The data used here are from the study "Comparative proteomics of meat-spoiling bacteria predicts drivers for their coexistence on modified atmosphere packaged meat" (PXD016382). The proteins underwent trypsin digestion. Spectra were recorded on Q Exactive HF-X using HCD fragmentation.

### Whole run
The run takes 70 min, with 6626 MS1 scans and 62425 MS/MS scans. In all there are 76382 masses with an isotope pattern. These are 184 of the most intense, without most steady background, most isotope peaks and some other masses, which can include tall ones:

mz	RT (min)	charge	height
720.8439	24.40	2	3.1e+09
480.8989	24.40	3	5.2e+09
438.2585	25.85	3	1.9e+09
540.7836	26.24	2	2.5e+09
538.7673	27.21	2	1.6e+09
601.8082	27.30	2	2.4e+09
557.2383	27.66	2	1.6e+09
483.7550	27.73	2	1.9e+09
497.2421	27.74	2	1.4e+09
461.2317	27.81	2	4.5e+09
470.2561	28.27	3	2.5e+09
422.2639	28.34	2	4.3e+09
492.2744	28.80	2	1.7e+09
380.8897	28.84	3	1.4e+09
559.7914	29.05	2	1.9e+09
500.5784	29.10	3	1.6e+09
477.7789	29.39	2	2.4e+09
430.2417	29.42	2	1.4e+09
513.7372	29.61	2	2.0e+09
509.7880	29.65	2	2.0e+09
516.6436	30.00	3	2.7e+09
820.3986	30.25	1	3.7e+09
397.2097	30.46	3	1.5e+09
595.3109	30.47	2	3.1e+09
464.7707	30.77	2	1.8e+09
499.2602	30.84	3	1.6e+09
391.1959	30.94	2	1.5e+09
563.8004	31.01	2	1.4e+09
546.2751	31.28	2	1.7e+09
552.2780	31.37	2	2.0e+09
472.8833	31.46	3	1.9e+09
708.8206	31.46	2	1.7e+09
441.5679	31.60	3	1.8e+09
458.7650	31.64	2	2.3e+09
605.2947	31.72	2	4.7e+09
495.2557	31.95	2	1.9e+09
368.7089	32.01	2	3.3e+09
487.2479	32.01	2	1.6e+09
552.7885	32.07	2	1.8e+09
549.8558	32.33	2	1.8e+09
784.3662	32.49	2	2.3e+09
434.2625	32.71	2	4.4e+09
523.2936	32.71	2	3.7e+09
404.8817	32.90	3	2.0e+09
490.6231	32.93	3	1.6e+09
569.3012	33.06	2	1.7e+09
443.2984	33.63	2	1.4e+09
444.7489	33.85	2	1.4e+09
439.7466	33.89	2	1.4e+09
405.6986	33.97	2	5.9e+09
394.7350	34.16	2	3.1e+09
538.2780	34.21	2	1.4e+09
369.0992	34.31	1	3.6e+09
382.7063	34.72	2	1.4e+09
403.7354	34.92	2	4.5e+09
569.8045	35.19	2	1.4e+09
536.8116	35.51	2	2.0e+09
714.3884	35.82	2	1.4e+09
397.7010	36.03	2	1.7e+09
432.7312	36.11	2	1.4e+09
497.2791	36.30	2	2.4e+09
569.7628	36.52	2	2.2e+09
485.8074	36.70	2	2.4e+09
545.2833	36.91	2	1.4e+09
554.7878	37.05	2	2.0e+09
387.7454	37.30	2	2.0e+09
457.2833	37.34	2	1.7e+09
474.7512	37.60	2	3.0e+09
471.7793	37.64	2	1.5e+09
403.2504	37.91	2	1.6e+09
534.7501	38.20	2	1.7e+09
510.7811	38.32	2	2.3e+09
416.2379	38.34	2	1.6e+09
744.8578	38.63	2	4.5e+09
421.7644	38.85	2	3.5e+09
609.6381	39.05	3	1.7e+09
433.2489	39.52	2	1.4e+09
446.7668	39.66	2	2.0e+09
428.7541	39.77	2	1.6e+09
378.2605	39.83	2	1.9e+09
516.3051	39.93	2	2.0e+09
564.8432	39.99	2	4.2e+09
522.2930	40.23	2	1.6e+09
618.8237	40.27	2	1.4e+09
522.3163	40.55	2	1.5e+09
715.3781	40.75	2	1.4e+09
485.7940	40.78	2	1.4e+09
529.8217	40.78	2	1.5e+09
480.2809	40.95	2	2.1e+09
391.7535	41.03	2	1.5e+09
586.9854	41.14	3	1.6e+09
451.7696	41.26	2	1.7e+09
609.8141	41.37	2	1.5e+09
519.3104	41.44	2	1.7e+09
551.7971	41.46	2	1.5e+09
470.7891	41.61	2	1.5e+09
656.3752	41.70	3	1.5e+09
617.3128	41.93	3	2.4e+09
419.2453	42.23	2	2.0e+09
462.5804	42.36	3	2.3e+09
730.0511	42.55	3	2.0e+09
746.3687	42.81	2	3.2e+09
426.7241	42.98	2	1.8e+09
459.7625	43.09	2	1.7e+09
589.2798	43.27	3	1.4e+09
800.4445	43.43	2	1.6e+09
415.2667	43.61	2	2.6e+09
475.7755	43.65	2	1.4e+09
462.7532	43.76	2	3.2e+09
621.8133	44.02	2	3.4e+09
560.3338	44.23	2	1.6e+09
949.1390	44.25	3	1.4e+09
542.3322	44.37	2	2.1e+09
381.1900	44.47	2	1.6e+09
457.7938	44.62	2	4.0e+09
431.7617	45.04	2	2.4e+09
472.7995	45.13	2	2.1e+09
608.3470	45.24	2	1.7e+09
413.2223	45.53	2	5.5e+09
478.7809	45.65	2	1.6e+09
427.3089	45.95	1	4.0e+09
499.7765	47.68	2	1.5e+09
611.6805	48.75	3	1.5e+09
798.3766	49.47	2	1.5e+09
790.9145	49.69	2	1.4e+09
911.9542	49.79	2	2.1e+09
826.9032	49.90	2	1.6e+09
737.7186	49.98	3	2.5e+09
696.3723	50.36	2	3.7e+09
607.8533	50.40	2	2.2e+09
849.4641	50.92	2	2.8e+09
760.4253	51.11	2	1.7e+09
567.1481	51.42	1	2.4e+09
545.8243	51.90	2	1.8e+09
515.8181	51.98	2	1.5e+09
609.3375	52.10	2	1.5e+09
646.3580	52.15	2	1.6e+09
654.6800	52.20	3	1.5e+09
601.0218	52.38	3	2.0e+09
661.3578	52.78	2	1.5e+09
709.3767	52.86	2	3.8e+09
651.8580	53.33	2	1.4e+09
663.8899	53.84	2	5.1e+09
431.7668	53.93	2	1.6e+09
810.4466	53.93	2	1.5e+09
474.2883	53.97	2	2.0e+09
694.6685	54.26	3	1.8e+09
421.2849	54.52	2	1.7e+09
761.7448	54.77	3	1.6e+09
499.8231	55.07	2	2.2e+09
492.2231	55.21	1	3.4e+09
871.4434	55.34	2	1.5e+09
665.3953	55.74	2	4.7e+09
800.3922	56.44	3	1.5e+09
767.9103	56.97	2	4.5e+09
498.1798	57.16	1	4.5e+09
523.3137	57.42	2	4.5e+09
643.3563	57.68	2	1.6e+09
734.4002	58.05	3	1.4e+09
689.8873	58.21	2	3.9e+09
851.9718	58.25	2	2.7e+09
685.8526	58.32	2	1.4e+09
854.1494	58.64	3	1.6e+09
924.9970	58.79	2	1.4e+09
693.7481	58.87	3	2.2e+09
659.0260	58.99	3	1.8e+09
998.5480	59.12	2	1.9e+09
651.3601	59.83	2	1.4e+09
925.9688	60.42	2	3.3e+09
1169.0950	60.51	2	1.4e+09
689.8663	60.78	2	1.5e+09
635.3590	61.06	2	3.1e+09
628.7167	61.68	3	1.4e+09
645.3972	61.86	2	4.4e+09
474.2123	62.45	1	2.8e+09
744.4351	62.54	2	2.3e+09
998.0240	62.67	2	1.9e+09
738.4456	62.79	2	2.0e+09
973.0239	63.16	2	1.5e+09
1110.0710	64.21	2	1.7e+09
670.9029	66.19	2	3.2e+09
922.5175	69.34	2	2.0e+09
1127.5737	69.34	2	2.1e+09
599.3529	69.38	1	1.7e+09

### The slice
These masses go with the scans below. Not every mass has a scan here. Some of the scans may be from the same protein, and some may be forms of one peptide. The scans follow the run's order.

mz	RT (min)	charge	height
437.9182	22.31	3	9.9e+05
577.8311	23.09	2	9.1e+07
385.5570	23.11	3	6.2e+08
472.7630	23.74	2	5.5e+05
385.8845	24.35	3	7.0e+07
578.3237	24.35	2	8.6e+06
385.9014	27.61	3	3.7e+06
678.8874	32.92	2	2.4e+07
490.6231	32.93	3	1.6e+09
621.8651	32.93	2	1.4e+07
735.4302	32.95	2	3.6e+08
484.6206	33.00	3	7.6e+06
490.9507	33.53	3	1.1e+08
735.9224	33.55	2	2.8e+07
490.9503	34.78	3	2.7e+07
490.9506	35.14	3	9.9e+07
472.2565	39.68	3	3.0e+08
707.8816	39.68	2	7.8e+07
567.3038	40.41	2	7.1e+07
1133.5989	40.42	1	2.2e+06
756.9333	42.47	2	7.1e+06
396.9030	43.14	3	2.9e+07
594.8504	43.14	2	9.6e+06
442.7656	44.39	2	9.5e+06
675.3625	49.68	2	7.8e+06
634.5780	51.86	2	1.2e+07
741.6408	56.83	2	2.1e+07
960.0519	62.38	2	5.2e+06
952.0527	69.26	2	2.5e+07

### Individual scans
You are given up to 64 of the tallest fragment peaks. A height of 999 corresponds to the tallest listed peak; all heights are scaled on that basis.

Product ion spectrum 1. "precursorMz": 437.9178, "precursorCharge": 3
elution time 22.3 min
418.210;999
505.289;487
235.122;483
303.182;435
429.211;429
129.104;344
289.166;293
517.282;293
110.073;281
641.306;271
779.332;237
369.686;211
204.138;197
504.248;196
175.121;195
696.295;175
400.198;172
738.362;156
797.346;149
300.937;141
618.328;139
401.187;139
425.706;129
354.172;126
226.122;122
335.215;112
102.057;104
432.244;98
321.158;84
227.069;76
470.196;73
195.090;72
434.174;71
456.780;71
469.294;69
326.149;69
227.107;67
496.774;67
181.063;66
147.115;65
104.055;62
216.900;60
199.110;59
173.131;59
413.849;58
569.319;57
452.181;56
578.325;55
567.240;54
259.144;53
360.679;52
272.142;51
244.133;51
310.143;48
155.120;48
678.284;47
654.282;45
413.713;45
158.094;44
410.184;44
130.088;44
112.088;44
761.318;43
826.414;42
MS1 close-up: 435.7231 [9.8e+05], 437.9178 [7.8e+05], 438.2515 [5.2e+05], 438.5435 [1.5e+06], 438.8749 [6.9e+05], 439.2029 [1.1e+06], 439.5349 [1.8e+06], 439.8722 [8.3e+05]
Annotated peaks: 112.088: imm(R-NH3), 158.094: y_1-NH3+, 175.121: y_1+, 303.182: y_2+, 335.215: b_6++, 400.198: y_3-H2O+, 401.187: y_3-NH3+, 418.210: y_3+, 432.244: p-NH3+++, 496.774: b_9-NH3++, 505.289: b_9++, 569.319: b_10++, 578.325: y_10++
ID: RSVIGRPQN[+0.9840]QR
Certainty: very likely
Other possibilities: -
Source protein: Large ribosomal subunit protein uL30 (rpmD, A0AAW9JSG0)

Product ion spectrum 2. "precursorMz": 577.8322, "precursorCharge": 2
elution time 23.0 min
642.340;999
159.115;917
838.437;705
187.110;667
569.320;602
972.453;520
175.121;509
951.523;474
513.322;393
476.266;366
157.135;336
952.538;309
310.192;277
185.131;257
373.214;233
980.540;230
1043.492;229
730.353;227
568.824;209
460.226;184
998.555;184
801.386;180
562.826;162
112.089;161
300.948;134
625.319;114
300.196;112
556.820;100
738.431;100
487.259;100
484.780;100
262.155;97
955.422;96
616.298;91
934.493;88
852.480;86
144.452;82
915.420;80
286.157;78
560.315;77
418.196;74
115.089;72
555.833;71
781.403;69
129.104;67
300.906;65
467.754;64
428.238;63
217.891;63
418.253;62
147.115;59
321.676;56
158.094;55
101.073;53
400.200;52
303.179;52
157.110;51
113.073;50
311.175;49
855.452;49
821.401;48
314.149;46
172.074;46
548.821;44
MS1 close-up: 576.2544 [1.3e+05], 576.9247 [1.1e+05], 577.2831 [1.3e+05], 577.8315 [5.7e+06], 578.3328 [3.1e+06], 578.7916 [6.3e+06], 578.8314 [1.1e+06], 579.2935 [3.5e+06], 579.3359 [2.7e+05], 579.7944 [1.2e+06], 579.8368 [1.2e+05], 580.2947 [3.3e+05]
Annotated peaks: 101.073: imm(Q), 112.089: imm(R-NH3), 157.110: y_1-H2O+, 158.094: y_1-NH3+, 159.115: a_2+, 175.121: y_1+, 187.110: b_2+, 286.157: y_2-NH3+, 300.196: b_3+, 303.179: y_2+, 321.676: y_5++, 400.200: y_3-NH3+, 428.238: y_7++, 476.266: y_8-NH3++, 484.780: y_8++, 513.322: b_5+, 568.824: p-H2O++, 569.320: p-NH3++, 625.319: y_5-NH3+, 642.340: y_5+, 738.431: b_7+, 838.437: y_7-NH3+, 852.480: b_8+, 951.523: y_8-NH3+, 980.540: b_9+
ID: SVIGRPQNQR
Certainty: near certain
Other possibilities: -
Source protein: Large ribosomal subunit protein uL30 (rpmD, A0AAW9JSG0)

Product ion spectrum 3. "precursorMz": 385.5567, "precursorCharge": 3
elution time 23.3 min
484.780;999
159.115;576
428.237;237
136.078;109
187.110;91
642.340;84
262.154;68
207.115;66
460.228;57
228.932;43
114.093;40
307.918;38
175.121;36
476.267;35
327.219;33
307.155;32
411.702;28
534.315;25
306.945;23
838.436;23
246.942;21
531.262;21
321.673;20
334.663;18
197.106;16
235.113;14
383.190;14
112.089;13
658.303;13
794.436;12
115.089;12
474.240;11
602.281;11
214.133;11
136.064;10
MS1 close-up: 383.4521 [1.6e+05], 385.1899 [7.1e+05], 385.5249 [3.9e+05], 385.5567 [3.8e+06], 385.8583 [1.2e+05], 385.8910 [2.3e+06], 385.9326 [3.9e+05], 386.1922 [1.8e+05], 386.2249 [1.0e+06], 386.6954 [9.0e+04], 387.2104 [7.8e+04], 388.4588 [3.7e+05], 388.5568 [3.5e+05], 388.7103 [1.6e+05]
The same neutral mass as scan 2, in a different charge state and at about the same time. The peaks in common include that scan's b_2+, y_1+, y_5+, y_5++, y_7++ and y_8++.
Annotated peaks: 112.089: imm(R-NH3), 159.115: a_2+, 175.121: y_1+, 187.110: b_2+, 214.133: internal GR, 321.673: y_5++, 327.219: internal IGR, 428.237: y_7++, 476.267: y_8-NH3++, 484.780: y_8++, 534.315: y_9++, 642.340: y_5+, 838.436: y_7-NH3+
ID: SVIGRPQNQR
Certainty: near certain
Other possibilities: -
Source protein: Large ribosomal subunit protein uL30 (rpmD, A0AAW9JSG0)

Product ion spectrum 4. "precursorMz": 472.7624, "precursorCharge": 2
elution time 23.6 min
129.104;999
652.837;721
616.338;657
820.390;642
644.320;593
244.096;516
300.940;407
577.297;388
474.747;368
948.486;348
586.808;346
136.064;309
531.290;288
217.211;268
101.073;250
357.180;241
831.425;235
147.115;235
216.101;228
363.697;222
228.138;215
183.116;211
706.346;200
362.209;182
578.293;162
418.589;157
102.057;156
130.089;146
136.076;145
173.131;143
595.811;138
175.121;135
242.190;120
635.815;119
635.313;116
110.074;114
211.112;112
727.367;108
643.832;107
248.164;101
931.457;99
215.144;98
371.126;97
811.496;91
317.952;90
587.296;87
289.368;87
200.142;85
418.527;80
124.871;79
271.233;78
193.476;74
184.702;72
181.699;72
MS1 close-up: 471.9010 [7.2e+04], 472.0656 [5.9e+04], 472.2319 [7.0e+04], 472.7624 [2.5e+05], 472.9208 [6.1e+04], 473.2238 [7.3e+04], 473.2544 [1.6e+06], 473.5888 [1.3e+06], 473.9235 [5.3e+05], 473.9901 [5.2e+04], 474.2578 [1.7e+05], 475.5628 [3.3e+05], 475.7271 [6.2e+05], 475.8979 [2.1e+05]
Annotated peaks: none made
ID: unassigned

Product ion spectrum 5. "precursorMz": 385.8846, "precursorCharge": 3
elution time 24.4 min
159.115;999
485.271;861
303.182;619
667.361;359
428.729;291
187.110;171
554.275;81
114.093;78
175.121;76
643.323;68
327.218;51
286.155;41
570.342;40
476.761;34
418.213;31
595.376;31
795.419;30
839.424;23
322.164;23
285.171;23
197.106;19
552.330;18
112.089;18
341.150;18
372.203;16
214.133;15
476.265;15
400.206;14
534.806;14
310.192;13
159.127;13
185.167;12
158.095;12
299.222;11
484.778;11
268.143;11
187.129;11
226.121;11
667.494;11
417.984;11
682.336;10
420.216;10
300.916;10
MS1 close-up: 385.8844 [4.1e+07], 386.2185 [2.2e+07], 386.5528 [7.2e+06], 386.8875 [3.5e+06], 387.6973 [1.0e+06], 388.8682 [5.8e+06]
Against scan 2, this peptide measures about 0.98 Da heavier. Shared peaks include that scan's b_2+, y_1+ and y_2+. Shifted by that mass, divided by the ion's charge: that scan's y_5+ to 643.323, y_5++ to 322.164, y_7++ to 428.729, y_8++ to 485.271.
Annotated peaks: 112.089: imm(R-NH3), 158.095: y_1-NH3+, 159.115: a_2+, 175.121: y_1+, 187.110: b_2+, 214.133: internal GR, 226.121: internal PQ, 285.171: y_2-H2O+, 286.155: y_2-NH3+, 303.182: y_2+, 322.164: y_5++, 327.218: internal IGR, 341.150: internal PQN[+0.9840], 418.213: y_3+, 420.216: y_7-NH3++, 428.729: y_7++, 476.761: y_8-NH3++, 485.271: y_8++, 534.806: y_9++, 643.323: y_5+, 839.424: y_7-NH3+
ID: SVIGRPQN[+0.9840]QR
Certainty: near certain
Other possibilities: -
Source protein: Large ribosomal subunit protein uL30 (rpmD, A0AAW9JSG0)

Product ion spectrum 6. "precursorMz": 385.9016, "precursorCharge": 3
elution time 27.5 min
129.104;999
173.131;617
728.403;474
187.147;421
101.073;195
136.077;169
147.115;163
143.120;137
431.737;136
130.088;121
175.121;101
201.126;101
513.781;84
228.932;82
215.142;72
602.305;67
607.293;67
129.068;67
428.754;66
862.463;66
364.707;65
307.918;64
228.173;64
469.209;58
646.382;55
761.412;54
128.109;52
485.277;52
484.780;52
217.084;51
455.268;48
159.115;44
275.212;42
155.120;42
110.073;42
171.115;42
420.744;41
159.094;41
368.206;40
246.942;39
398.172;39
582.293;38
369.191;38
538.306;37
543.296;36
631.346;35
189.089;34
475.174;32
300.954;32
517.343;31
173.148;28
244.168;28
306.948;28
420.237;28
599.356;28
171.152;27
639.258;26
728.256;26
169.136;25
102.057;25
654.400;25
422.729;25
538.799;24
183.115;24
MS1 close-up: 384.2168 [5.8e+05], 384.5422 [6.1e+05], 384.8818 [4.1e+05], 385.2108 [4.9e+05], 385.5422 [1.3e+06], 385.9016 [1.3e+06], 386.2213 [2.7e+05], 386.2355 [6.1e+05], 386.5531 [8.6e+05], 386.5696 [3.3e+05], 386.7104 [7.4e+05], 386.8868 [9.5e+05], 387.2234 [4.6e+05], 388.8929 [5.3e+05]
Annotated peaks: 129.104: y_1-H2O+, 130.088: y_1-NH3+, 147.115: y_1+, 173.131: a_2+, 183.115: b_2-H2O+, 201.126: b_2+, 364.707: y_7++, 398.172: internal PAND, 420.237: y_8-NH3++, 428.754: y_8++, 469.209: internal PANDA, 582.293: internal PANDAI, 631.346: y_6+, 728.403: y_7+
ID: TVVKPANDAIK
Certainty: near certain
Other possibilities: -
Source protein: Large ribosomal subunit protein uL30 (rpmD, A0AAW9JSG0)

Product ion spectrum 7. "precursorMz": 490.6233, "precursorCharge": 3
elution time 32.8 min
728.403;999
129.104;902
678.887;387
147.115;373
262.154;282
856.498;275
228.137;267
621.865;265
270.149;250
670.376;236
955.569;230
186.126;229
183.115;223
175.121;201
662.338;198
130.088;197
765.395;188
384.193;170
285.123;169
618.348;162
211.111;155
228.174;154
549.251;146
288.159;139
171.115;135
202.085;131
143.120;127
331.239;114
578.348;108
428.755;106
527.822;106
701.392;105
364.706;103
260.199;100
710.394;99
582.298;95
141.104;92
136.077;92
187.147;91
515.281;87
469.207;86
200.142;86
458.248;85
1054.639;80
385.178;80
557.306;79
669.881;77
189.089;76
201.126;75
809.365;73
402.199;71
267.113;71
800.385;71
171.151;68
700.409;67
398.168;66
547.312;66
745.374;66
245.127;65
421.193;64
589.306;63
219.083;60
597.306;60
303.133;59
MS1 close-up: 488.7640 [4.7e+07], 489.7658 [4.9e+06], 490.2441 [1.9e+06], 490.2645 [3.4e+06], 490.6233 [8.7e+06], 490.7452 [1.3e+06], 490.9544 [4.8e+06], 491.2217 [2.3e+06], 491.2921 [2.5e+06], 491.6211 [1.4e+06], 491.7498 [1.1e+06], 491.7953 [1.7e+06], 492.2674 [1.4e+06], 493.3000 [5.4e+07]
Relative to scan 6, the neutral mass is about 314.17 Da heavier. Recurring here: scan 6's y_1+, y_7+, y_7++ and y_8++.
Annotated peaks: 129.104: y_1-H2O+, 130.088: y_1-NH3+, 147.115: y_1+, 183.115: internal TV-H2O, 189.089: internal ST, 200.142: a_2+, 201.126: internal TV, 202.085: internal NS, 211.111: b_2-NH3+, 228.137: b_2+, 228.174: internal VK, 260.199: y_2+, 270.149: internal STV-H2O, 285.123: internal NST-H2O, 288.159: internal STV, 303.133: internal NST, 331.239: y_3+, 364.706: y_7++, 428.755: y_8++, 469.207: internal PANDA, 527.822: y_10++, 578.348: y_11++, 582.298: internal PANDAI, 621.865: y_12++, 669.881: y_13-H2O++, 670.376: y_13-NH3++, 678.887: y_13++, 710.394: y_7-H2O+, 728.403: y_7+, 856.498: y_8+, 955.569: y_9+, 1054.639: y_10+
ID: INSTVVKPANDAIK
Certainty: near certain
Other possibilities: -
Source protein: Large ribosomal subunit protein uL30 (rpmD, A0AAW9JSG0)

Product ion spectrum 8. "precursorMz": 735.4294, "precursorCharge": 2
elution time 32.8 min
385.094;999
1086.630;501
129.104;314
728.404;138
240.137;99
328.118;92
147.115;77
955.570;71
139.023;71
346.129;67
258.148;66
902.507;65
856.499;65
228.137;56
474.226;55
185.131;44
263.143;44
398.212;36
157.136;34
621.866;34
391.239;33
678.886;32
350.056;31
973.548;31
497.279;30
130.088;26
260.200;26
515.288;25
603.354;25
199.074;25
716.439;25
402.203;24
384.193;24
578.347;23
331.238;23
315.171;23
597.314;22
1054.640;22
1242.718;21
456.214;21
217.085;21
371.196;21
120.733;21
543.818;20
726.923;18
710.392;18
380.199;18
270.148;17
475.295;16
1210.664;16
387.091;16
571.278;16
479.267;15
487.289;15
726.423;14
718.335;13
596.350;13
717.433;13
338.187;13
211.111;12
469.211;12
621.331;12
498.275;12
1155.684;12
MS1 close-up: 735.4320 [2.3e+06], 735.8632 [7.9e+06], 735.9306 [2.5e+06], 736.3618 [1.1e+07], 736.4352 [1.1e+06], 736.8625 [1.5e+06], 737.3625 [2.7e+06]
Same neutral mass as scan 7, at another charge and at about the same time. The peaks in common include scan 7's y_3+, y_7+, y_8+, y_9+, y_10+, y_11++, y_12++ and y_13++.
Annotated peaks: 129.104: y_1-H2O+, 130.088: y_1-NH3+, 147.115: y_1+, 211.111: b_2-NH3+, 228.137: b_2+, 260.200: y_2+, 315.171: b_3+, 331.238: y_3+, 398.212: b_4-H2O+, 402.203: internal NSTV, 469.211: internal PANDA, 497.279: b_5-H2O+, 515.288: b_5+, 578.347: y_11++, 596.350: b_6-H2O+, 597.314: b_12-NH3++, 621.866: y_12++, 678.886: y_13++, 710.392: y_7-H2O+, 726.423: p-H2O++, 726.923: p-NH3++, 728.404: y_7+, 856.499: y_8+, 955.570: y_9+, 1054.640: y_10+, 1155.684: y_11+, 1210.664: b_12+, 1242.718: y_12+
ID: INSTVVKPANDAIK
Certainty: near certain
Other possibilities: -
Source protein: Large ribosomal subunit protein uL30 (rpmD, A0AAW9JSG0)

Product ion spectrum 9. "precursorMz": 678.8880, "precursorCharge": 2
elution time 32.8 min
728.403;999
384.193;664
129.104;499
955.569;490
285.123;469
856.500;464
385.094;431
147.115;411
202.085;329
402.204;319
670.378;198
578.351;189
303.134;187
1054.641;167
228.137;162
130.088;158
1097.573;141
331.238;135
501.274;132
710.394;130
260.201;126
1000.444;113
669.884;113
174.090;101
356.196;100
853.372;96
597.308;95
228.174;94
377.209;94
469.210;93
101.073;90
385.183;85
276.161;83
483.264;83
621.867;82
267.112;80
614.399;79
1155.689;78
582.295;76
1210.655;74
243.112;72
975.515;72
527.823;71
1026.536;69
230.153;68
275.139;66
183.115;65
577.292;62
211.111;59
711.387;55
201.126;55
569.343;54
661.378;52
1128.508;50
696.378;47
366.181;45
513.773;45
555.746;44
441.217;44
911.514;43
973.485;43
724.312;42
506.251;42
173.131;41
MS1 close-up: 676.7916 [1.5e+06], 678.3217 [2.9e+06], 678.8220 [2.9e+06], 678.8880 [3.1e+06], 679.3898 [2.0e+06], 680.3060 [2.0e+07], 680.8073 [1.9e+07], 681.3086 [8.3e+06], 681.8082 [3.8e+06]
Relative to scan 8, the neutral mass is about 113.08 Da lighter. The two peak together, so the shorter may have broken off the longer in the ion source. Recurring here: scan 8's y_3+, y_7+, y_8+, y_9+, y_10+, y_11+, y_11++ and y_12++. Moved by the same mass: that scan's b_3+ to 202.085 (b_2+ here), b_5+ to 402.204 (b_4+ here), b_12+ to 1097.573 (b_11+ here).
Annotated peaks: 129.104: y_1-H2O+, 130.088: y_1-NH3+, 147.115: y_1+, 173.131: internal TV-CO, 174.090: a_2+, 183.115: internal TV-H2O, 201.126: internal TV, 202.085: b_2+, 228.174: internal VK, 260.201: y_2+, 275.139: a_3+, 285.123: b_3-H2O+, 303.134: b_3+, 331.238: y_3+, 356.196: y_7-NH3++, 384.193: b_4-H2O+, 402.204: b_4+, 469.210: internal PANDA, 483.264: b_5-H2O+, 501.274: b_5+, 513.773: b_10++, 527.823: y_10++, 569.343: y_11-H2O++, 578.351: y_11++, 582.295: internal PANDAI, 621.867: y_12++, 669.884: p-H2O++, 670.378: p-NH3++, 710.394: y_7-H2O+, 728.403: y_7+, 856.500: y_8+, 911.514: b_9+, 955.569: y_9+, 1026.536: b_10+, 1054.641: y_10+, 1097.573: b_11+, 1155.689: y_11+, 1210.655: b_12+
ID: NSTVVKPANDAIK
Certainty: near certain
Other possibilities: -
Source protein: Large ribosomal subunit protein uL30 (rpmD, A0AAW9JSG0)

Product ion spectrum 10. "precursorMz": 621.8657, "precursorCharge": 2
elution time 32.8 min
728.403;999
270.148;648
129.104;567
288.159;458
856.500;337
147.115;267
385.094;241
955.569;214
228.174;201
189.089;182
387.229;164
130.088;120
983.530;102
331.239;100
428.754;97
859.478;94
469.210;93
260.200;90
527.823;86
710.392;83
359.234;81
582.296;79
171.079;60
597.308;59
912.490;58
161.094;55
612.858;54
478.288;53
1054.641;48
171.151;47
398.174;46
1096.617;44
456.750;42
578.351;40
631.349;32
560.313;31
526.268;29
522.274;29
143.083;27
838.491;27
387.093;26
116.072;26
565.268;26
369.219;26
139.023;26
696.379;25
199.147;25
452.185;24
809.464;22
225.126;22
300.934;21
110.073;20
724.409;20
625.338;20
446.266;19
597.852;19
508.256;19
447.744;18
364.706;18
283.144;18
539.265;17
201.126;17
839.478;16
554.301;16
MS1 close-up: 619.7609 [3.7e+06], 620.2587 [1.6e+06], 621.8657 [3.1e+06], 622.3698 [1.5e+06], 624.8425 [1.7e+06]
Against scan 6, the neutral mass is about 87.03 Da heavier. Recurring here: scan 6's y_1+, y_6+, y_7+, y_7++ and y_8++. Shifted by that mass: that scan's b_2+ to 288.159 (b_3+ here).
Annotated peaks: 129.104: y_1-H2O+, 130.088: y_1-NH3+, 147.115: y_1+, 161.094: a_2+, 171.079: b_2-H2O+, 171.151: internal VV-CO, 189.089: b_2+, 199.147: internal VV, 201.126: internal TV, 228.174: internal VK, 260.200: y_2+, 270.148: b_3-H2O+, 283.144: internal PAN, 288.159: b_3+, 331.239: y_3+, 359.234: a_4+, 364.706: y_7++, 369.219: b_4-H2O+, 387.229: b_4+, 398.174: internal PAND, 428.754: y_8++, 446.266: y_4+, 447.744: b_9-H2O++, 456.750: b_9++, 469.210: internal PANDA, 478.288: y_9++, 527.823: y_10++, 560.313: y_5+, 578.351: y_11++, 582.296: internal PANDAI, 612.858: p-H2O++, 631.349: y_6+, 710.392: y_7-H2O+, 728.403: y_7+, 838.491: y_8-H2O+, 839.478: y_8-NH3+, 856.500: y_8+, 912.490: b_9+, 955.569: y_9+, 983.530: b_10+, 1054.641: y_10+, 1096.617: b_11+
ID: STVVKPANDAIK
Certainty: near certain
Other possibilities: -
Source protein: Large ribosomal subunit protein uL30 (rpmD, A0AAW9JSG0)

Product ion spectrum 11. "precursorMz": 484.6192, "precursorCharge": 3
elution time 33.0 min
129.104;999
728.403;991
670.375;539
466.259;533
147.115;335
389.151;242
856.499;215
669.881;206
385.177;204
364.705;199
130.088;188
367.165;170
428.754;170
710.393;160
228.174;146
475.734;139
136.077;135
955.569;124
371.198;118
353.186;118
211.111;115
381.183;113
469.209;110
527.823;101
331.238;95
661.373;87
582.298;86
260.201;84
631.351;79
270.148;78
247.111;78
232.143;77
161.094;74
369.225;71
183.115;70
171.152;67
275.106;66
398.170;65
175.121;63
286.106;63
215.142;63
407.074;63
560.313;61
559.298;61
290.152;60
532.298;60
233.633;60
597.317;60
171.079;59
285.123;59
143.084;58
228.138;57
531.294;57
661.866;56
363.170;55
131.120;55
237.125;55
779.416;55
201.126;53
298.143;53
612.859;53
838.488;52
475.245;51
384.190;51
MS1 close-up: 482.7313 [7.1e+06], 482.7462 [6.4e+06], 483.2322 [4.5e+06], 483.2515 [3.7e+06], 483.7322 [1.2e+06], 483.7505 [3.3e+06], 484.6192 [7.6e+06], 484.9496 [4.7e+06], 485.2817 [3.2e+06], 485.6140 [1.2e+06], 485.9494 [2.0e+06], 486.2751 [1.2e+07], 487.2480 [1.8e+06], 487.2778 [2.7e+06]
Compared with scan 8, this peptide measures about 18.01 Da lighter. Shared peaks include that scan's b_2+, y_1+, y_2+, y_3+, y_7+, y_8+ and y_9+. Moved by the same mass, divided by the ion's charge: scan 8's y_12++ to 612.859, y_13++ to 669.881.
Annotated peaks: 129.104: y_1-H2O+, 130.088: y_1-NH3+, 147.115: y_1+, 211.111: b_2-NH3+, 228.138: b_2+, 260.201: y_2+, 270.148: internal ST[-18.0106]V, 285.123: internal NST[-18.0106], 298.143: b_3-NH3+, 331.238: y_3+, 364.705: y_7++, 381.183: b_4-NH3+, 384.190: internal NST[-18.0106]V, 398.170: internal PAND, 428.754: y_8++, 469.209: internal PANDA, 527.823: y_10++, 560.313: y_5+, 582.298: internal PANDAI, 612.859: y_12++, 631.351: y_6+, 661.373: y_13-NH3++, 669.881: y_13++, 710.393: y_7-H2O+, 728.403: y_7+, 838.488: y_8-H2O+, 856.499: y_8+, 955.569: y_9+
ID: INST[-18.0106]VVKPANDAIK
Certainty: likely
Other possibilities: INS[-18.0106]TVVKPANDAIK (long shot)
The doubt is over which residue is modified.
Source protein: Large ribosomal subunit protein uL30 (rpmD, A0AAW9JSG0)

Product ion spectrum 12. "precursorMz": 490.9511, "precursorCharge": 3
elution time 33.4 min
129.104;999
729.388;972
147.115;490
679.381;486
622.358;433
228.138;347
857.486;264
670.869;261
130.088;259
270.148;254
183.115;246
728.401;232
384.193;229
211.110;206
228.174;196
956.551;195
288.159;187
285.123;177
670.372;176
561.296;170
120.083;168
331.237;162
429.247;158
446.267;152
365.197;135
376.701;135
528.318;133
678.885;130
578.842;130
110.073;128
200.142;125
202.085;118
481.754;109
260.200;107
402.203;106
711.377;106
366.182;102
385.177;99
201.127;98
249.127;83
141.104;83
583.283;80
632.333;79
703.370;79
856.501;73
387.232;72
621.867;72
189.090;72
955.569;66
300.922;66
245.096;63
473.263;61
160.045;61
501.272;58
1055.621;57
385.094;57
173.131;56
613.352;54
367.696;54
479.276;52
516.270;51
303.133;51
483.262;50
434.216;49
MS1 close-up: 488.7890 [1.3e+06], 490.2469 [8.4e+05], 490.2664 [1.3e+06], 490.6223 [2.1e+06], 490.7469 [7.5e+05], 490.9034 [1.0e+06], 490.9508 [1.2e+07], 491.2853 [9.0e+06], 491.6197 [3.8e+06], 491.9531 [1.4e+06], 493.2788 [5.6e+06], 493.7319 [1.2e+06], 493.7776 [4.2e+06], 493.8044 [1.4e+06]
Relative to scan 7, the neutral mass is about 0.98 Da heavier. The peaks in common include scan 7's b_2+, y_1+, y_2+ and y_3+. Moved by the same mass, divided by the ion's charge: that scan's y_7+ to 729.388, y_7++ to 365.197, y_8+ to 857.486, y_8++ to 429.247, y_9+ to 956.551.
Annotated peaks: 129.104: y_1-H2O+, 130.088: y_1-NH3+, 147.115: y_1+, 173.131: internal TV-CO, 183.115: internal TV-H2O, 189.090: internal ST, 200.142: a_2+, 201.127: internal TV, 202.085: internal NS, 211.110: b_2-NH3+, 228.138: b_2+, 228.174: internal VK, 260.200: y_2+, 270.148: internal STV-H2O, 285.123: internal NST-H2O, 288.159: internal STV, 303.133: internal NST, 331.237: y_3+, 365.197: y_7++, 387.232: internal STVV, 402.203: internal NSTV, 429.247: y_8++, 446.267: y_4+, 528.318: y_10++, 561.296: y_5+, 578.842: y_11++, 583.283: internal PAN[+0.9840]DAI, 613.352: y_12-H2O++, 622.358: y_12++, 632.333: y_6+, 670.372: y_13-H2O++, 670.869: y_13-NH3++, 679.381: y_13++, 711.377: y_7-H2O+, 729.388: y_7+, 857.486: y_8+, 956.551: y_9+, 1055.621: y_10+
ID: INSTVVKPAN[+0.9840]DAIK
Certainty: near certain
Other possibilities: -
Source protein: Large ribosomal subunit protein uL30 (rpmD, A0AAW9JSG0)

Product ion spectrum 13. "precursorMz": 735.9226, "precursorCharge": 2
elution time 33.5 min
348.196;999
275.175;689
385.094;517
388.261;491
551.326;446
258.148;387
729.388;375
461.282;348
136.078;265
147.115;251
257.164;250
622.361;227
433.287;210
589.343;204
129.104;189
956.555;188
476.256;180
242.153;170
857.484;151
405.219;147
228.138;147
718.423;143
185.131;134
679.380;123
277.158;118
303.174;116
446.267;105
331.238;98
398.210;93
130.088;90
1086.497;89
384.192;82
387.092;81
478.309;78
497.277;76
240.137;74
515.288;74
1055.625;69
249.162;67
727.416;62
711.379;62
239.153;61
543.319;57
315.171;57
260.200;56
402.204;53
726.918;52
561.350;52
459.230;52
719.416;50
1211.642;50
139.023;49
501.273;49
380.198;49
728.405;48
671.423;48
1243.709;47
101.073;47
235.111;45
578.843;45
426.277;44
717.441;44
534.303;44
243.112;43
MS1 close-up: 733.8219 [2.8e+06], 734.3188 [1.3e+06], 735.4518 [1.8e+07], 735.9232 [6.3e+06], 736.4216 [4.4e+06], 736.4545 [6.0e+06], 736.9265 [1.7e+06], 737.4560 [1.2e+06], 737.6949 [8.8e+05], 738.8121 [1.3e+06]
Same neutral mass as scan 12, in a different charge state and at about the same time. The peaks in common include scan 12's y_4+, y_7+, y_8+, y_9+, y_10+, y_11++, y_12++ and y_13++.
Annotated peaks: 129.104: y_1-H2O+, 130.088: y_1-NH3+, 147.115: y_1+, 228.138: b_2+, 260.200: y_2+, 315.171: b_3+, 331.238: y_3+, 398.210: b_4-H2O+, 402.204: internal NSTV, 446.267: y_4+, 497.277: b_5-H2O+, 515.288: b_5+, 578.843: y_11++, 622.361: y_12++, 679.380: y_13++, 711.379: y_7-H2O+, 726.918: p-H2O++, 727.416: p-NH3++, 729.388: y_7+, 857.484: y_8+, 956.555: y_9+, 1055.625: y_10+, 1211.642: b_12+, 1243.709: y_12+
ID: INSTVVKPAN[+0.9840]DAIK
Certainty: very likely
Other possibilities: -
Source protein: Large ribosomal subunit protein uL30 (rpmD, A0AAW9JSG0)

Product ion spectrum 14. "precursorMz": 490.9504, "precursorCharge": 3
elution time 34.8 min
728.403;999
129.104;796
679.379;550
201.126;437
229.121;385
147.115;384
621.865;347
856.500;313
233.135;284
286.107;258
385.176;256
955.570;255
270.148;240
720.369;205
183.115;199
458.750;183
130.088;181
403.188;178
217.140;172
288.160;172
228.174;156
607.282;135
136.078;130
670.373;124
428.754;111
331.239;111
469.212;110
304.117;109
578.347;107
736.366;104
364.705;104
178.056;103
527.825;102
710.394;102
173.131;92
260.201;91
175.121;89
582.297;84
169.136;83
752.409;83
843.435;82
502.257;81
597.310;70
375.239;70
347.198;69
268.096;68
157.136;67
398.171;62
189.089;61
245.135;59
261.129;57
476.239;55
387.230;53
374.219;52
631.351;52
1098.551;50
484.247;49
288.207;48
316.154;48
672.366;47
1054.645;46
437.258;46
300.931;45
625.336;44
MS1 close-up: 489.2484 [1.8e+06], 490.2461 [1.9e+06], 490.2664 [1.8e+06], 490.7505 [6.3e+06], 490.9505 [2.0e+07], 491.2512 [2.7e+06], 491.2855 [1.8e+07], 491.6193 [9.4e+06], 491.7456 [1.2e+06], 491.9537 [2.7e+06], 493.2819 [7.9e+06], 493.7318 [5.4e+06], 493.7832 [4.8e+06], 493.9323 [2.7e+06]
Same neutral mass as scan 13, at another charge. A modification may sit on another residue here, which would move the fragments between the two sites. Recurring here: that scan's y_1+, y_2+, y_3+ and y_13++.
Annotated peaks: 129.104: y_1-H2O+, 130.088: y_1-NH3+, 147.115: y_1+, 189.089: internal ST, 201.126: a_2+, 228.174: internal VK, 229.121: b_2+, 260.201: y_2+, 286.107: internal N[+0.9840]ST-H2O, 288.160: a_3+, 304.117: internal N[+0.9840]ST, 316.154: b_3+, 331.239: y_3+, 364.705: y_7++, 387.230: internal STVV, 398.171: internal PAND, 403.188: internal N[+0.9840]STV, 428.754: y_8++, 469.212: internal PANDA, 527.825: y_10++, 578.347: y_11++, 582.297: internal PANDAI, 621.865: y_12++, 631.351: y_6+, 670.373: y_13-H2O++, 679.379: y_13++, 710.394: y_7-H2O+, 728.403: y_7+, 856.500: y_8+, 955.570: y_9+, 1054.645: y_10+
ID: IN[+0.9840]STVVKPANDAIK
Certainty: near certain
Other possibilities: -
Source protein: Large ribosomal subunit protein uL30 (rpmD, A0AAW9JSG0)

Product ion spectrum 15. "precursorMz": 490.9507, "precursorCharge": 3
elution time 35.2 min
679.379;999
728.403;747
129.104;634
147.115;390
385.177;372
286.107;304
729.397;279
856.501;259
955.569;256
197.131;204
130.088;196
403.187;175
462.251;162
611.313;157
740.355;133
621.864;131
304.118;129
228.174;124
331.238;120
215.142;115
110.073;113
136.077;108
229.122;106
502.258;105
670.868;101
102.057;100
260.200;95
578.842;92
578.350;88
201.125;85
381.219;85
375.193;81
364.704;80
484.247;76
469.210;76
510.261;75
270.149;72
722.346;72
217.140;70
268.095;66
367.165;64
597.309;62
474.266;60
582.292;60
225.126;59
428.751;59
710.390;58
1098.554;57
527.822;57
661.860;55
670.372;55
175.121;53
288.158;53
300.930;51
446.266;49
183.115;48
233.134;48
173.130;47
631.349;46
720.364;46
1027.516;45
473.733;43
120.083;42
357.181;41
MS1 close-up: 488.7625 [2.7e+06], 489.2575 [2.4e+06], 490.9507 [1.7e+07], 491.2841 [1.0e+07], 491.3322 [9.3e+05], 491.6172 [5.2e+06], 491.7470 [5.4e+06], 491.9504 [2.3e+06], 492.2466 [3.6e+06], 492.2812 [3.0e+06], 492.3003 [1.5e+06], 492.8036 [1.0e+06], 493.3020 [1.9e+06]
The same neutral mass as scan 13, at another charge, but 2 min later. A modification may sit on another residue here, which would move the fragments between the two sites. Shared peaks include scan 13's y_1+, y_2+, y_3+, y_4+ and y_13++.
Annotated peaks: 129.104: y_1-H2O+, 130.088: y_1-NH3+, 147.115: y_1+, 201.125: a_2+, 228.174: internal VK, 229.122: b_2+, 260.200: y_2+, 286.107: internal N[+0.9840]ST-H2O, 288.158: a_3+, 304.118: internal N[+0.9840]ST, 331.238: y_3+, 364.704: y_7++, 403.187: internal N[+0.9840]STV, 428.751: y_8++, 446.266: y_4+, 469.210: internal PANDA, 527.822: y_10++, 578.350: y_11++, 582.292: internal PANDAI, 621.864: y_12++, 631.349: y_6+, 670.372: y_13-H2O++, 670.868: y_13-NH3++, 679.379: y_13++, 710.390: y_7-H2O+, 728.403: y_7+, 856.501: y_8+, 955.569: y_9+
ID: IN[+0.9840]STVVKPANDAIK
Certainty: near certain
Other possibilities: -
Source protein: Large ribosomal subunit protein uL30 (rpmD, A0AAW9JSG0)

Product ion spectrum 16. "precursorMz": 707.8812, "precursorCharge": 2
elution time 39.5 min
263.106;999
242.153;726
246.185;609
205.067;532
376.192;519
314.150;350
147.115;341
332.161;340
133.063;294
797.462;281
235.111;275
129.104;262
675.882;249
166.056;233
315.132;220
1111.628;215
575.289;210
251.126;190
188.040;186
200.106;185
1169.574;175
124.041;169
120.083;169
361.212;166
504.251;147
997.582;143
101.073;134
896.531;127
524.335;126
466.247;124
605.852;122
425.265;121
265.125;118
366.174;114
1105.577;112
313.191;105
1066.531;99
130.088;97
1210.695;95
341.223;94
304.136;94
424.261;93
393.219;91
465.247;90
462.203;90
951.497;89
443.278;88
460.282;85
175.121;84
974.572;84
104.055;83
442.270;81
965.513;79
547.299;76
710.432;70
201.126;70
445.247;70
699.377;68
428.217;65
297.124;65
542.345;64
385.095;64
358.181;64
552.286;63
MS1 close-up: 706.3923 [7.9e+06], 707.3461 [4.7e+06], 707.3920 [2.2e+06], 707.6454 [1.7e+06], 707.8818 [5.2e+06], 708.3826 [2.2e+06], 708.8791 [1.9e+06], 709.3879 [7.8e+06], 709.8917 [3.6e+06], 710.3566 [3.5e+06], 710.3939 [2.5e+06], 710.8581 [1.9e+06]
Annotated peaks: 104.055: imm(M), 129.104: y_1-H2O+, 130.088: y_1-NH3+, 147.115: y_1+, 205.067: b_2+, 246.185: y_2+, 304.136: b_3+, 361.212: y_3+, 442.270: y_4-H2O+, 460.282: y_4+, 605.852: y_11++, 675.882: p-CH4SO++, 710.432: y_6+, 797.462: y_7+, 896.531: y_8+, 997.582: y_9+, 1105.577: b_11-CH4SO+, 1111.628: y_10+, 1169.574: b_11+, 1210.695: y_11+
ID: GM[+15.9949]VNTVSHLVDVK
Certainty: near certain
Other possibilities: -
Source protein: Large ribosomal subunit protein uL30 (rpmD, A0AAW9JSG0)

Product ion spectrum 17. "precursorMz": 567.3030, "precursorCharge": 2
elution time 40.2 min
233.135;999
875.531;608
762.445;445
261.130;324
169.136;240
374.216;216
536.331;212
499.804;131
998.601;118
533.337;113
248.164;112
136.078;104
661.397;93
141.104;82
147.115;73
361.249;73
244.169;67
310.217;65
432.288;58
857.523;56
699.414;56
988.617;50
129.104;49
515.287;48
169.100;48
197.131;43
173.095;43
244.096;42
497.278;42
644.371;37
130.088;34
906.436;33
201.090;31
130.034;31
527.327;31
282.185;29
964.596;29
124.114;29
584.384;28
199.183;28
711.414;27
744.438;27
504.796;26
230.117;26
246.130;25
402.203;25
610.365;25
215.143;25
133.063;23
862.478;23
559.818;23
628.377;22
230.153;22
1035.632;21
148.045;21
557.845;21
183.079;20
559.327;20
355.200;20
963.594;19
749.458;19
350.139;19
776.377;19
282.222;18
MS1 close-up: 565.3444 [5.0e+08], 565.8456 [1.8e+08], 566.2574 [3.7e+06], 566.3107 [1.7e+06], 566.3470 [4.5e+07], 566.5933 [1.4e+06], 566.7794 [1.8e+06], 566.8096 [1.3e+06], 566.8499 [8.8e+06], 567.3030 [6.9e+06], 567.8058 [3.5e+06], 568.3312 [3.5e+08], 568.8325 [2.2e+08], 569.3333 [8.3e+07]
Annotated peaks: 129.104: y_1-H2O+, 130.088: y_1-NH3+, 136.078: imm(Y), 147.115: y_1+, 173.095: a_2+, 183.079: b_2-H2O+, 201.090: b_2+, 244.169: y_2+, 355.200: y_3-NH3+, 584.384: y_5+, 699.414: y_6+, 862.478: y_7+
ID: EAAYDLVQPK
Certainty: very likely
Other possibilities: -
Source protein: Adenylosuccinate lyase (purB, A0AAW9K0A9)

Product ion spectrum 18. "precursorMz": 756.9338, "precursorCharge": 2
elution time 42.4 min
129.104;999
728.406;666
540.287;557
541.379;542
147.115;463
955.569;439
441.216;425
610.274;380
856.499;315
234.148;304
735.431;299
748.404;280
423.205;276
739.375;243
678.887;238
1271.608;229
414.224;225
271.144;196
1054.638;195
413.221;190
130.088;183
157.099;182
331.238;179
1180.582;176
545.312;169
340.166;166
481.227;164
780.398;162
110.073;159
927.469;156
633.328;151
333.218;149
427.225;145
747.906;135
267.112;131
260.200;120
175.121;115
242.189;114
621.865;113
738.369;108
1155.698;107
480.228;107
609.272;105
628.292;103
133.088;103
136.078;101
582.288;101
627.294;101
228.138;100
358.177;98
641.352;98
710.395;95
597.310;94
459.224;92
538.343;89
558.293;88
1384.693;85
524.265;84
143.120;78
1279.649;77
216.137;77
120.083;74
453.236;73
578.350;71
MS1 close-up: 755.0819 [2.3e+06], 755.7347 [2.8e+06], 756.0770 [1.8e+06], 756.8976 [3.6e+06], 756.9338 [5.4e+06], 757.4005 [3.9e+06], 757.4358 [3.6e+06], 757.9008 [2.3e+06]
Compared with scan 7, this peptide measures about 43.00 Da heavier. Shared peaks include that scan's y_3+, y_7+, y_8+, y_9+, y_10+, y_11++, y_12++ and y_13++. Shifted by that mass: that scan's b_2+ to 271.144.
Annotated peaks: 129.104: a_1+, 130.088: y_1-NH3+, 147.115: y_1+, 157.099: b_1+, 242.189: y_2-H2O+, 260.200: y_2+, 271.144: b_2+, 331.238: y_3+, 340.166: b_3-H2O+, 358.177: b_3+, 441.216: b_4-H2O+, 459.224: b_4+, 540.287: b_5-H2O+, 558.293: b_5+, 578.350: y_11++, 621.865: y_12++, 678.887: y_13++, 710.395: y_7-H2O+, 728.406: y_7+, 856.499: y_8+, 955.569: y_9+, 1054.638: y_10+, 1155.698: y_11+
ID: [+43.0058]-INSTVVKPANDAIK
Certainty: very likely
Other possibilities: -
Source protein: Large ribosomal subunit protein uL30 (rpmD, A0AAW9JSG0)

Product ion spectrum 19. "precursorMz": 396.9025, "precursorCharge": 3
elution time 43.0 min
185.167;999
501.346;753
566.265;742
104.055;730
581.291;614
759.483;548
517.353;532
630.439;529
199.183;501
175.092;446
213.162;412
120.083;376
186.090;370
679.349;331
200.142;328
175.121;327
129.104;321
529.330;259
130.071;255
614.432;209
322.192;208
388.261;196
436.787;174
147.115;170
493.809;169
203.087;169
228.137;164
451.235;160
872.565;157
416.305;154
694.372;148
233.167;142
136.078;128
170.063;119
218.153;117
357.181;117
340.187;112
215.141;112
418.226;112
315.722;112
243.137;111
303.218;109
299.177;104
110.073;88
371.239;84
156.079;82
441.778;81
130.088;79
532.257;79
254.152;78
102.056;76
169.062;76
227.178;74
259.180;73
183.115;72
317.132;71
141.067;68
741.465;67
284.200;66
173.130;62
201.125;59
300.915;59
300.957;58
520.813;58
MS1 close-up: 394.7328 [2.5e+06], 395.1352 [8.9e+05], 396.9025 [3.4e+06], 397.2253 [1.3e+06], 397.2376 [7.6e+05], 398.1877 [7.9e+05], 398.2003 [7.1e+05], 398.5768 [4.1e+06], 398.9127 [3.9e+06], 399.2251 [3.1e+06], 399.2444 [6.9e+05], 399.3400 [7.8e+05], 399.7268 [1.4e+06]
Annotated peaks: 102.056: imm(E), 104.055: imm(M), 175.092: a_2+, 175.121: y_1+, 200.142: y_3-NH3++, 203.087: b_2+, 259.180: y_4++, 299.177: internal ANL, 303.218: y_2+, 315.722: y_5++, 317.132: b_3+, 357.181: internal NLE, 371.239: y_6-H2O++, 416.305: y_3+, 436.787: y_7++, 493.809: y_8++, 517.353: y_4+, 520.813: y_9-NH3++, 529.330: y_9++, 630.439: y_5+, 741.465: y_6-H2O+, 759.483: y_6+, 872.565: y_7+
ID: MANLEITLKR
Certainty: near certain
Other possibilities: -
Source protein: Large ribosomal subunit protein uL30 (rpmD, A0AAW9JSG0)

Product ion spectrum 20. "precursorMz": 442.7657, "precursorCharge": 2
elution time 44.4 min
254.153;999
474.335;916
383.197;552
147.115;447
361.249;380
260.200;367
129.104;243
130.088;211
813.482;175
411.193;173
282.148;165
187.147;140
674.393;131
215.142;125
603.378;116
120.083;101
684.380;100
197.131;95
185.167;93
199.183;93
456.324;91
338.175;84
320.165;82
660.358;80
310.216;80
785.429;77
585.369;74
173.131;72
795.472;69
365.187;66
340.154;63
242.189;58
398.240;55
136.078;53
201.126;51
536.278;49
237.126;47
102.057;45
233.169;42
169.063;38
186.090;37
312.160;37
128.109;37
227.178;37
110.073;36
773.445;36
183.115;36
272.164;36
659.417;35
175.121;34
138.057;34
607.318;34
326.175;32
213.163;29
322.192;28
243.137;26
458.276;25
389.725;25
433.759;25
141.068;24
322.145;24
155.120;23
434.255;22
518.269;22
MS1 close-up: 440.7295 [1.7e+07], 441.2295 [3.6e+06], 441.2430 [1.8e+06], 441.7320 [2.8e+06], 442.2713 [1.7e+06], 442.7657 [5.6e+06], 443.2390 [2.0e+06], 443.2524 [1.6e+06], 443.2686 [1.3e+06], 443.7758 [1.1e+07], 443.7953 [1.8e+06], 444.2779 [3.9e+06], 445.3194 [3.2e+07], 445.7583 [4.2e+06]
Annotated peaks: 102.057: imm(E), 129.104: y_1-H2O+, 130.088: y_1-NH3+, 141.068: a_2+, 147.115: y_1+, 169.063: b_2+, 187.147: internal IT-CO, 197.131: internal IT-H2O, 215.142: internal IT, 242.189: y_2-H2O+, 243.137: internal LE, 254.153: a_3+, 260.200: y_2+, 282.148: b_3+, 322.145: internal N[-17.0265]LE-H2O, 340.154: internal N[-17.0265]LE, 361.249: y_3+, 383.197: a_4+, 398.240: y_7-H2O++, 411.193: b_4+, 433.759: p-H2O++, 434.255: p-NH3++, 456.324: y_4-H2O+, 474.335: y_4+, 585.369: y_5-H2O+, 603.378: y_5+, 607.318: b_6-H2O+, 795.472: y_7-H2O+, 813.482: y_7+
ID: AN[-17.0265]LEITLK
Certainty: toss-up
Other possibilities: -
Source protein: Large ribosomal subunit protein uL30 (rpmD, A0AAW9JSG0), if the peptide is right

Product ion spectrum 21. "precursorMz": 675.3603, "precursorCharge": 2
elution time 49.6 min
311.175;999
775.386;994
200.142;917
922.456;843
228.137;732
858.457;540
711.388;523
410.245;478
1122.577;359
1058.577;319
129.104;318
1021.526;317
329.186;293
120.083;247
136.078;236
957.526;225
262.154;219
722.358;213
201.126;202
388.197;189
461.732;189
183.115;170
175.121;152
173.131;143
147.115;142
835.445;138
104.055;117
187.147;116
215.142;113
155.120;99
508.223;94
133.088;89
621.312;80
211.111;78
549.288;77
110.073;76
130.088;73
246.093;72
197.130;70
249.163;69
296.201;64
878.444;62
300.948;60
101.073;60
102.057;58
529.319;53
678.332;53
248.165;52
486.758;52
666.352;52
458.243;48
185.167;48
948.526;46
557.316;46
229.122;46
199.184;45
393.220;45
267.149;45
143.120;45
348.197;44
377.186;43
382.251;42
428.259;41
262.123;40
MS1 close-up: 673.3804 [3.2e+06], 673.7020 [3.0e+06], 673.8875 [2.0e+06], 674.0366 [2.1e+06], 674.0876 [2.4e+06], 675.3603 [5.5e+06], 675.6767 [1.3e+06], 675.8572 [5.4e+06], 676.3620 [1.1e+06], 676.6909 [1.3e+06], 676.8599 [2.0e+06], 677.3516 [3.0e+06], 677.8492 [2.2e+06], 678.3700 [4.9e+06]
Annotated peaks: 102.057: imm(E), 104.055: imm(M), 120.083: imm(F), 173.131: internal TV-CO, 175.121: y_1+, 183.115: internal TV-H2O, 187.147: internal LT-CO, 197.130: internal LT-H2O, 200.142: a_2+, 201.126: internal TV, 211.111: b_2-NH3+, 215.142: internal LT, 228.137: b_2+, 311.175: b_3-H2O+, 329.186: b_3+, 348.197: internal TVF, 388.197: y_6++, 410.245: b_4-H2O+, 428.259: b_4+, 461.732: y_7++, 549.288: y_4+, 557.316: b_5-H2O+, 666.352: p-H2O++, 678.332: y_5+, 711.388: y_6-CH4SO+, 775.386: y_6+, 858.457: y_7-CH4SO+, 922.456: y_7+, 957.526: y_8-CH4SO+, 1021.526: y_8+, 1058.577: y_9-CH4SO+, 1122.577: y_9+
ID: NLTVFPENM[+15.9949]LR
Certainty: near certain
Other possibilities: -
Source protein: Adenylosuccinate lyase (purB, A0AAW9K0A9)

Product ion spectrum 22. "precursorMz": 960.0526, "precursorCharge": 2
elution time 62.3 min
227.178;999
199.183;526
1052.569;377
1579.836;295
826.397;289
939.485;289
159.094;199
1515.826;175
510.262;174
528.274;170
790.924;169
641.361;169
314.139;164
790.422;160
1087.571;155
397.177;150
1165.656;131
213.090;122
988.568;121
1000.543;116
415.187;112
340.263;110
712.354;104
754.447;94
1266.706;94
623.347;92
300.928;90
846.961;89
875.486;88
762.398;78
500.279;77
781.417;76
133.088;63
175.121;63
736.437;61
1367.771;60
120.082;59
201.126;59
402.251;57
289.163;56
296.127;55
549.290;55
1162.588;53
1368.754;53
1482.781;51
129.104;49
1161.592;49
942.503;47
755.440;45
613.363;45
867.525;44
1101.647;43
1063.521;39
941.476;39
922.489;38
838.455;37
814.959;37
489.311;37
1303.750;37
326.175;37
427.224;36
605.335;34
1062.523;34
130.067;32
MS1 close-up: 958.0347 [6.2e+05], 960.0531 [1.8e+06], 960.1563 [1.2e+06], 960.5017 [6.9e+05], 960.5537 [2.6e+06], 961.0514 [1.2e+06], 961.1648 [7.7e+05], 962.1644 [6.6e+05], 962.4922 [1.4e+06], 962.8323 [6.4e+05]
Annotated peaks: 175.121: y_1+, 199.183: a_2+, 213.090: internal PD, 227.178: b_2+, 289.163: y_2+, 296.127: internal PDT-H2O, 314.139: internal PDT, 326.175: internal LPD, 340.263: b_3+, 402.251: y_3+, 415.187: internal PDTT, 427.224: internal LPDT, 528.274: internal PDTTI, 549.290: y_4+, 641.361: internal PDTTIL, 712.354: y_5+, 736.437: b_7-H2O+, 754.447: b_7+, 762.398: y_6-CH4SO+, 781.417: y_13-H2O++, 790.422: y_13++, 790.924: y_13++ isotope, 814.959: y_14-CH4SO++, 826.397: y_6+, 838.455: y_14-NH3++, 846.961: y_14++, 867.525: b_8+, 875.486: y_7-CH4SO+, 939.485: y_7+, 988.568: y_8-CH4SO+, 1052.569: y_8+, 1165.656: y_9+, 1266.706: y_10+, 1303.750: y_11-CH4SO+, 1482.781: y_12+, 1515.826: y_13-CH4SO+, 1579.836: y_13+
ID: IILPDTTILLNYM[+15.9949]LNR
Certainty: near certain
Other possibilities: -
Source protein: Adenylosuccinate lyase (purB, A0AAW9K0A9)

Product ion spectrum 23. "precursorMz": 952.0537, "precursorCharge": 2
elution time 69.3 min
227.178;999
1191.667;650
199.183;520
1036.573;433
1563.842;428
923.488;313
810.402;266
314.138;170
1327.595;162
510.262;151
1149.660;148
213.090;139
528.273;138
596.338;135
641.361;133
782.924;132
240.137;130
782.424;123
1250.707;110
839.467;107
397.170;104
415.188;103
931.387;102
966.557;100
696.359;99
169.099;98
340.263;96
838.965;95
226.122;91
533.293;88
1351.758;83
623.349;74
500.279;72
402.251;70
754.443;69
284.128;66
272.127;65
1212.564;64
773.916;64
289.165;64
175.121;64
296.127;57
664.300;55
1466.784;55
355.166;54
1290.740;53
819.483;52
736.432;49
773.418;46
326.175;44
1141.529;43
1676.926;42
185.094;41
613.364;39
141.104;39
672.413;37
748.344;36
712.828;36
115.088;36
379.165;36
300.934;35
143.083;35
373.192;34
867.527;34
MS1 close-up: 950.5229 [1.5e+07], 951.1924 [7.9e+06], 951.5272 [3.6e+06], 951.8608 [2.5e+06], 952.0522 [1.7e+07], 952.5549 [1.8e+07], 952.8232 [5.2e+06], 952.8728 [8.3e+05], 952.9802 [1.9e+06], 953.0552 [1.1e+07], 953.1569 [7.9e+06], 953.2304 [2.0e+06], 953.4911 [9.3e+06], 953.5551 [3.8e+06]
Against scan 22, the neutral mass is about 16.00 Da lighter. Shared peaks include that scan's b_2+, b_3+, b_7+, b_8+, y_1+, y_2+ and y_3+. Moved by the same mass: scan 22's y_4+ to 533.293, y_5+ to 696.359, y_6+ to 810.402, y_7+ to 923.488, y_8+ to 1036.573.
Annotated peaks: 175.121: y_1+, 185.094: internal PD-CO, 199.183: a_2+, 213.090: internal PD, 227.178: b_2+, 289.165: y_2+, 296.127: internal PDT-H2O, 314.138: internal PDT, 326.175: internal LPD, 340.263: b_3+, 402.251: y_3+, 415.188: internal PDTT, 528.273: internal PDTTI, 533.293: y_4+, 641.361: internal PDTTIL, 696.359: y_5+, 736.432: b_7-H2O+, 754.443: b_7+, 773.418: y_13-H2O++, 773.916: y_13-NH3++, 782.424: y_13++, 782.924: y_13++ isotope, 810.402: y_6+, 838.965: y_14++, 839.467: y_14++ isotope, 867.527: b_8+, 923.488: y_7+, 1036.573: y_8+, 1149.660: y_9+, 1250.707: y_10+, 1351.758: y_11+, 1466.784: y_12+, 1563.842: y_13+, 1676.926: y_14+
ID: IILPDTTILLNYMLNR
Certainty: near certain
Other possibilities: -
Source protein: Adenylosuccinate lyase (purB, A0AAW9K0A9)
Probable co-eluting peptide: FVWHMDDPLADPAAVPQFFLAEIAR, charge 3, m/z 952.82; its peaks: 672.413: y_6+, 819.483: y_7+, 931.387: b_7+, 966.557: y_8+, 1141.529: b_9+, 1191.667: y_10+, 1212.564: b_10+, 1290.740: y_11+, 1327.595: b_11+

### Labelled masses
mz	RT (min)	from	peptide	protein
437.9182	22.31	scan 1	RSVIGRPQN[+0.9840]QR	rpmD
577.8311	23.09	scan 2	SVIGRPQNQR	rpmD
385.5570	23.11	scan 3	SVIGRPQNQR	rpmD
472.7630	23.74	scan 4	unlabelled	-
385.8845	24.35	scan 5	SVIGRPQN[+0.9840]QR	rpmD
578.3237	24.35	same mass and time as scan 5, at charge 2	SVIGRPQN[+0.9840]QR	rpmD
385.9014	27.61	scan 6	TVVKPANDAIK	rpmD
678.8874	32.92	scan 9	NSTVVKPANDAIK	rpmD
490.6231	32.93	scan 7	INSTVVKPANDAIK	rpmD
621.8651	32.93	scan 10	STVVKPANDAIK	rpmD
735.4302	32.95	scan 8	INSTVVKPANDAIK	rpmD
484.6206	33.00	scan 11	INST[-18.0106]VVKPANDAIK (site uncertain)	rpmD
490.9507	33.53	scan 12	INSTVVKPAN[+0.9840]DAIK	rpmD
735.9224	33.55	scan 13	INSTVVKPAN[+0.9840]DAIK	rpmD
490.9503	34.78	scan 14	IN[+0.9840]STVVKPANDAIK	rpmD
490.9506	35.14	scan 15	IN[+0.9840]STVVKPANDAIK	rpmD
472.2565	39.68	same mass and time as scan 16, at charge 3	GM[+15.9949]VNTVSHLVDVK	rpmD
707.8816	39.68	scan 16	GM[+15.9949]VNTVSHLVDVK	rpmD
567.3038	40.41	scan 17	EAAYDLVQPK	purB
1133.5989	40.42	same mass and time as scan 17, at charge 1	EAAYDLVQPK	purB
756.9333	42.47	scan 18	[+43.0058]-INSTVVKPANDAIK	rpmD
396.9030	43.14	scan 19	MANLEITLKR	rpmD
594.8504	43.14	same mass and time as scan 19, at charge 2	MANLEITLKR	rpmD
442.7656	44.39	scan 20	AN[-17.0265]LEITLK (uncertain)	rpmD, if the peptide is right
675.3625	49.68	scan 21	NLTVFPENM[+15.9949]LR	purB
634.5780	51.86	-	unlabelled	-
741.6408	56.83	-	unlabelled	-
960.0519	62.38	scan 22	IILPDTTILLNYM[+15.9949]LNR	purB
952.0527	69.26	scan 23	IILPDTTILLNYMLNR	purB

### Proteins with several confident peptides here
- Scans 1, 2, 3, 5, 6, 7, 8, 9, 10, 11, 12, 13, 14, 15, 16, 18 and 19: 8 peptides of Large ribosomal subunit protein uL30 (rpmD, A0AAW9JSG0). These scans cover residues 1-20 and 31-57 of its 59 residues. Scan 20 may belong here too.
- Scans 17, 21, 22 and 23: 3 peptides of Adenylosuccinate lyase (purB, A0AAW9K0A9). These scans cover residues 311-326, 333-343 and 369-378 of its 432 residues.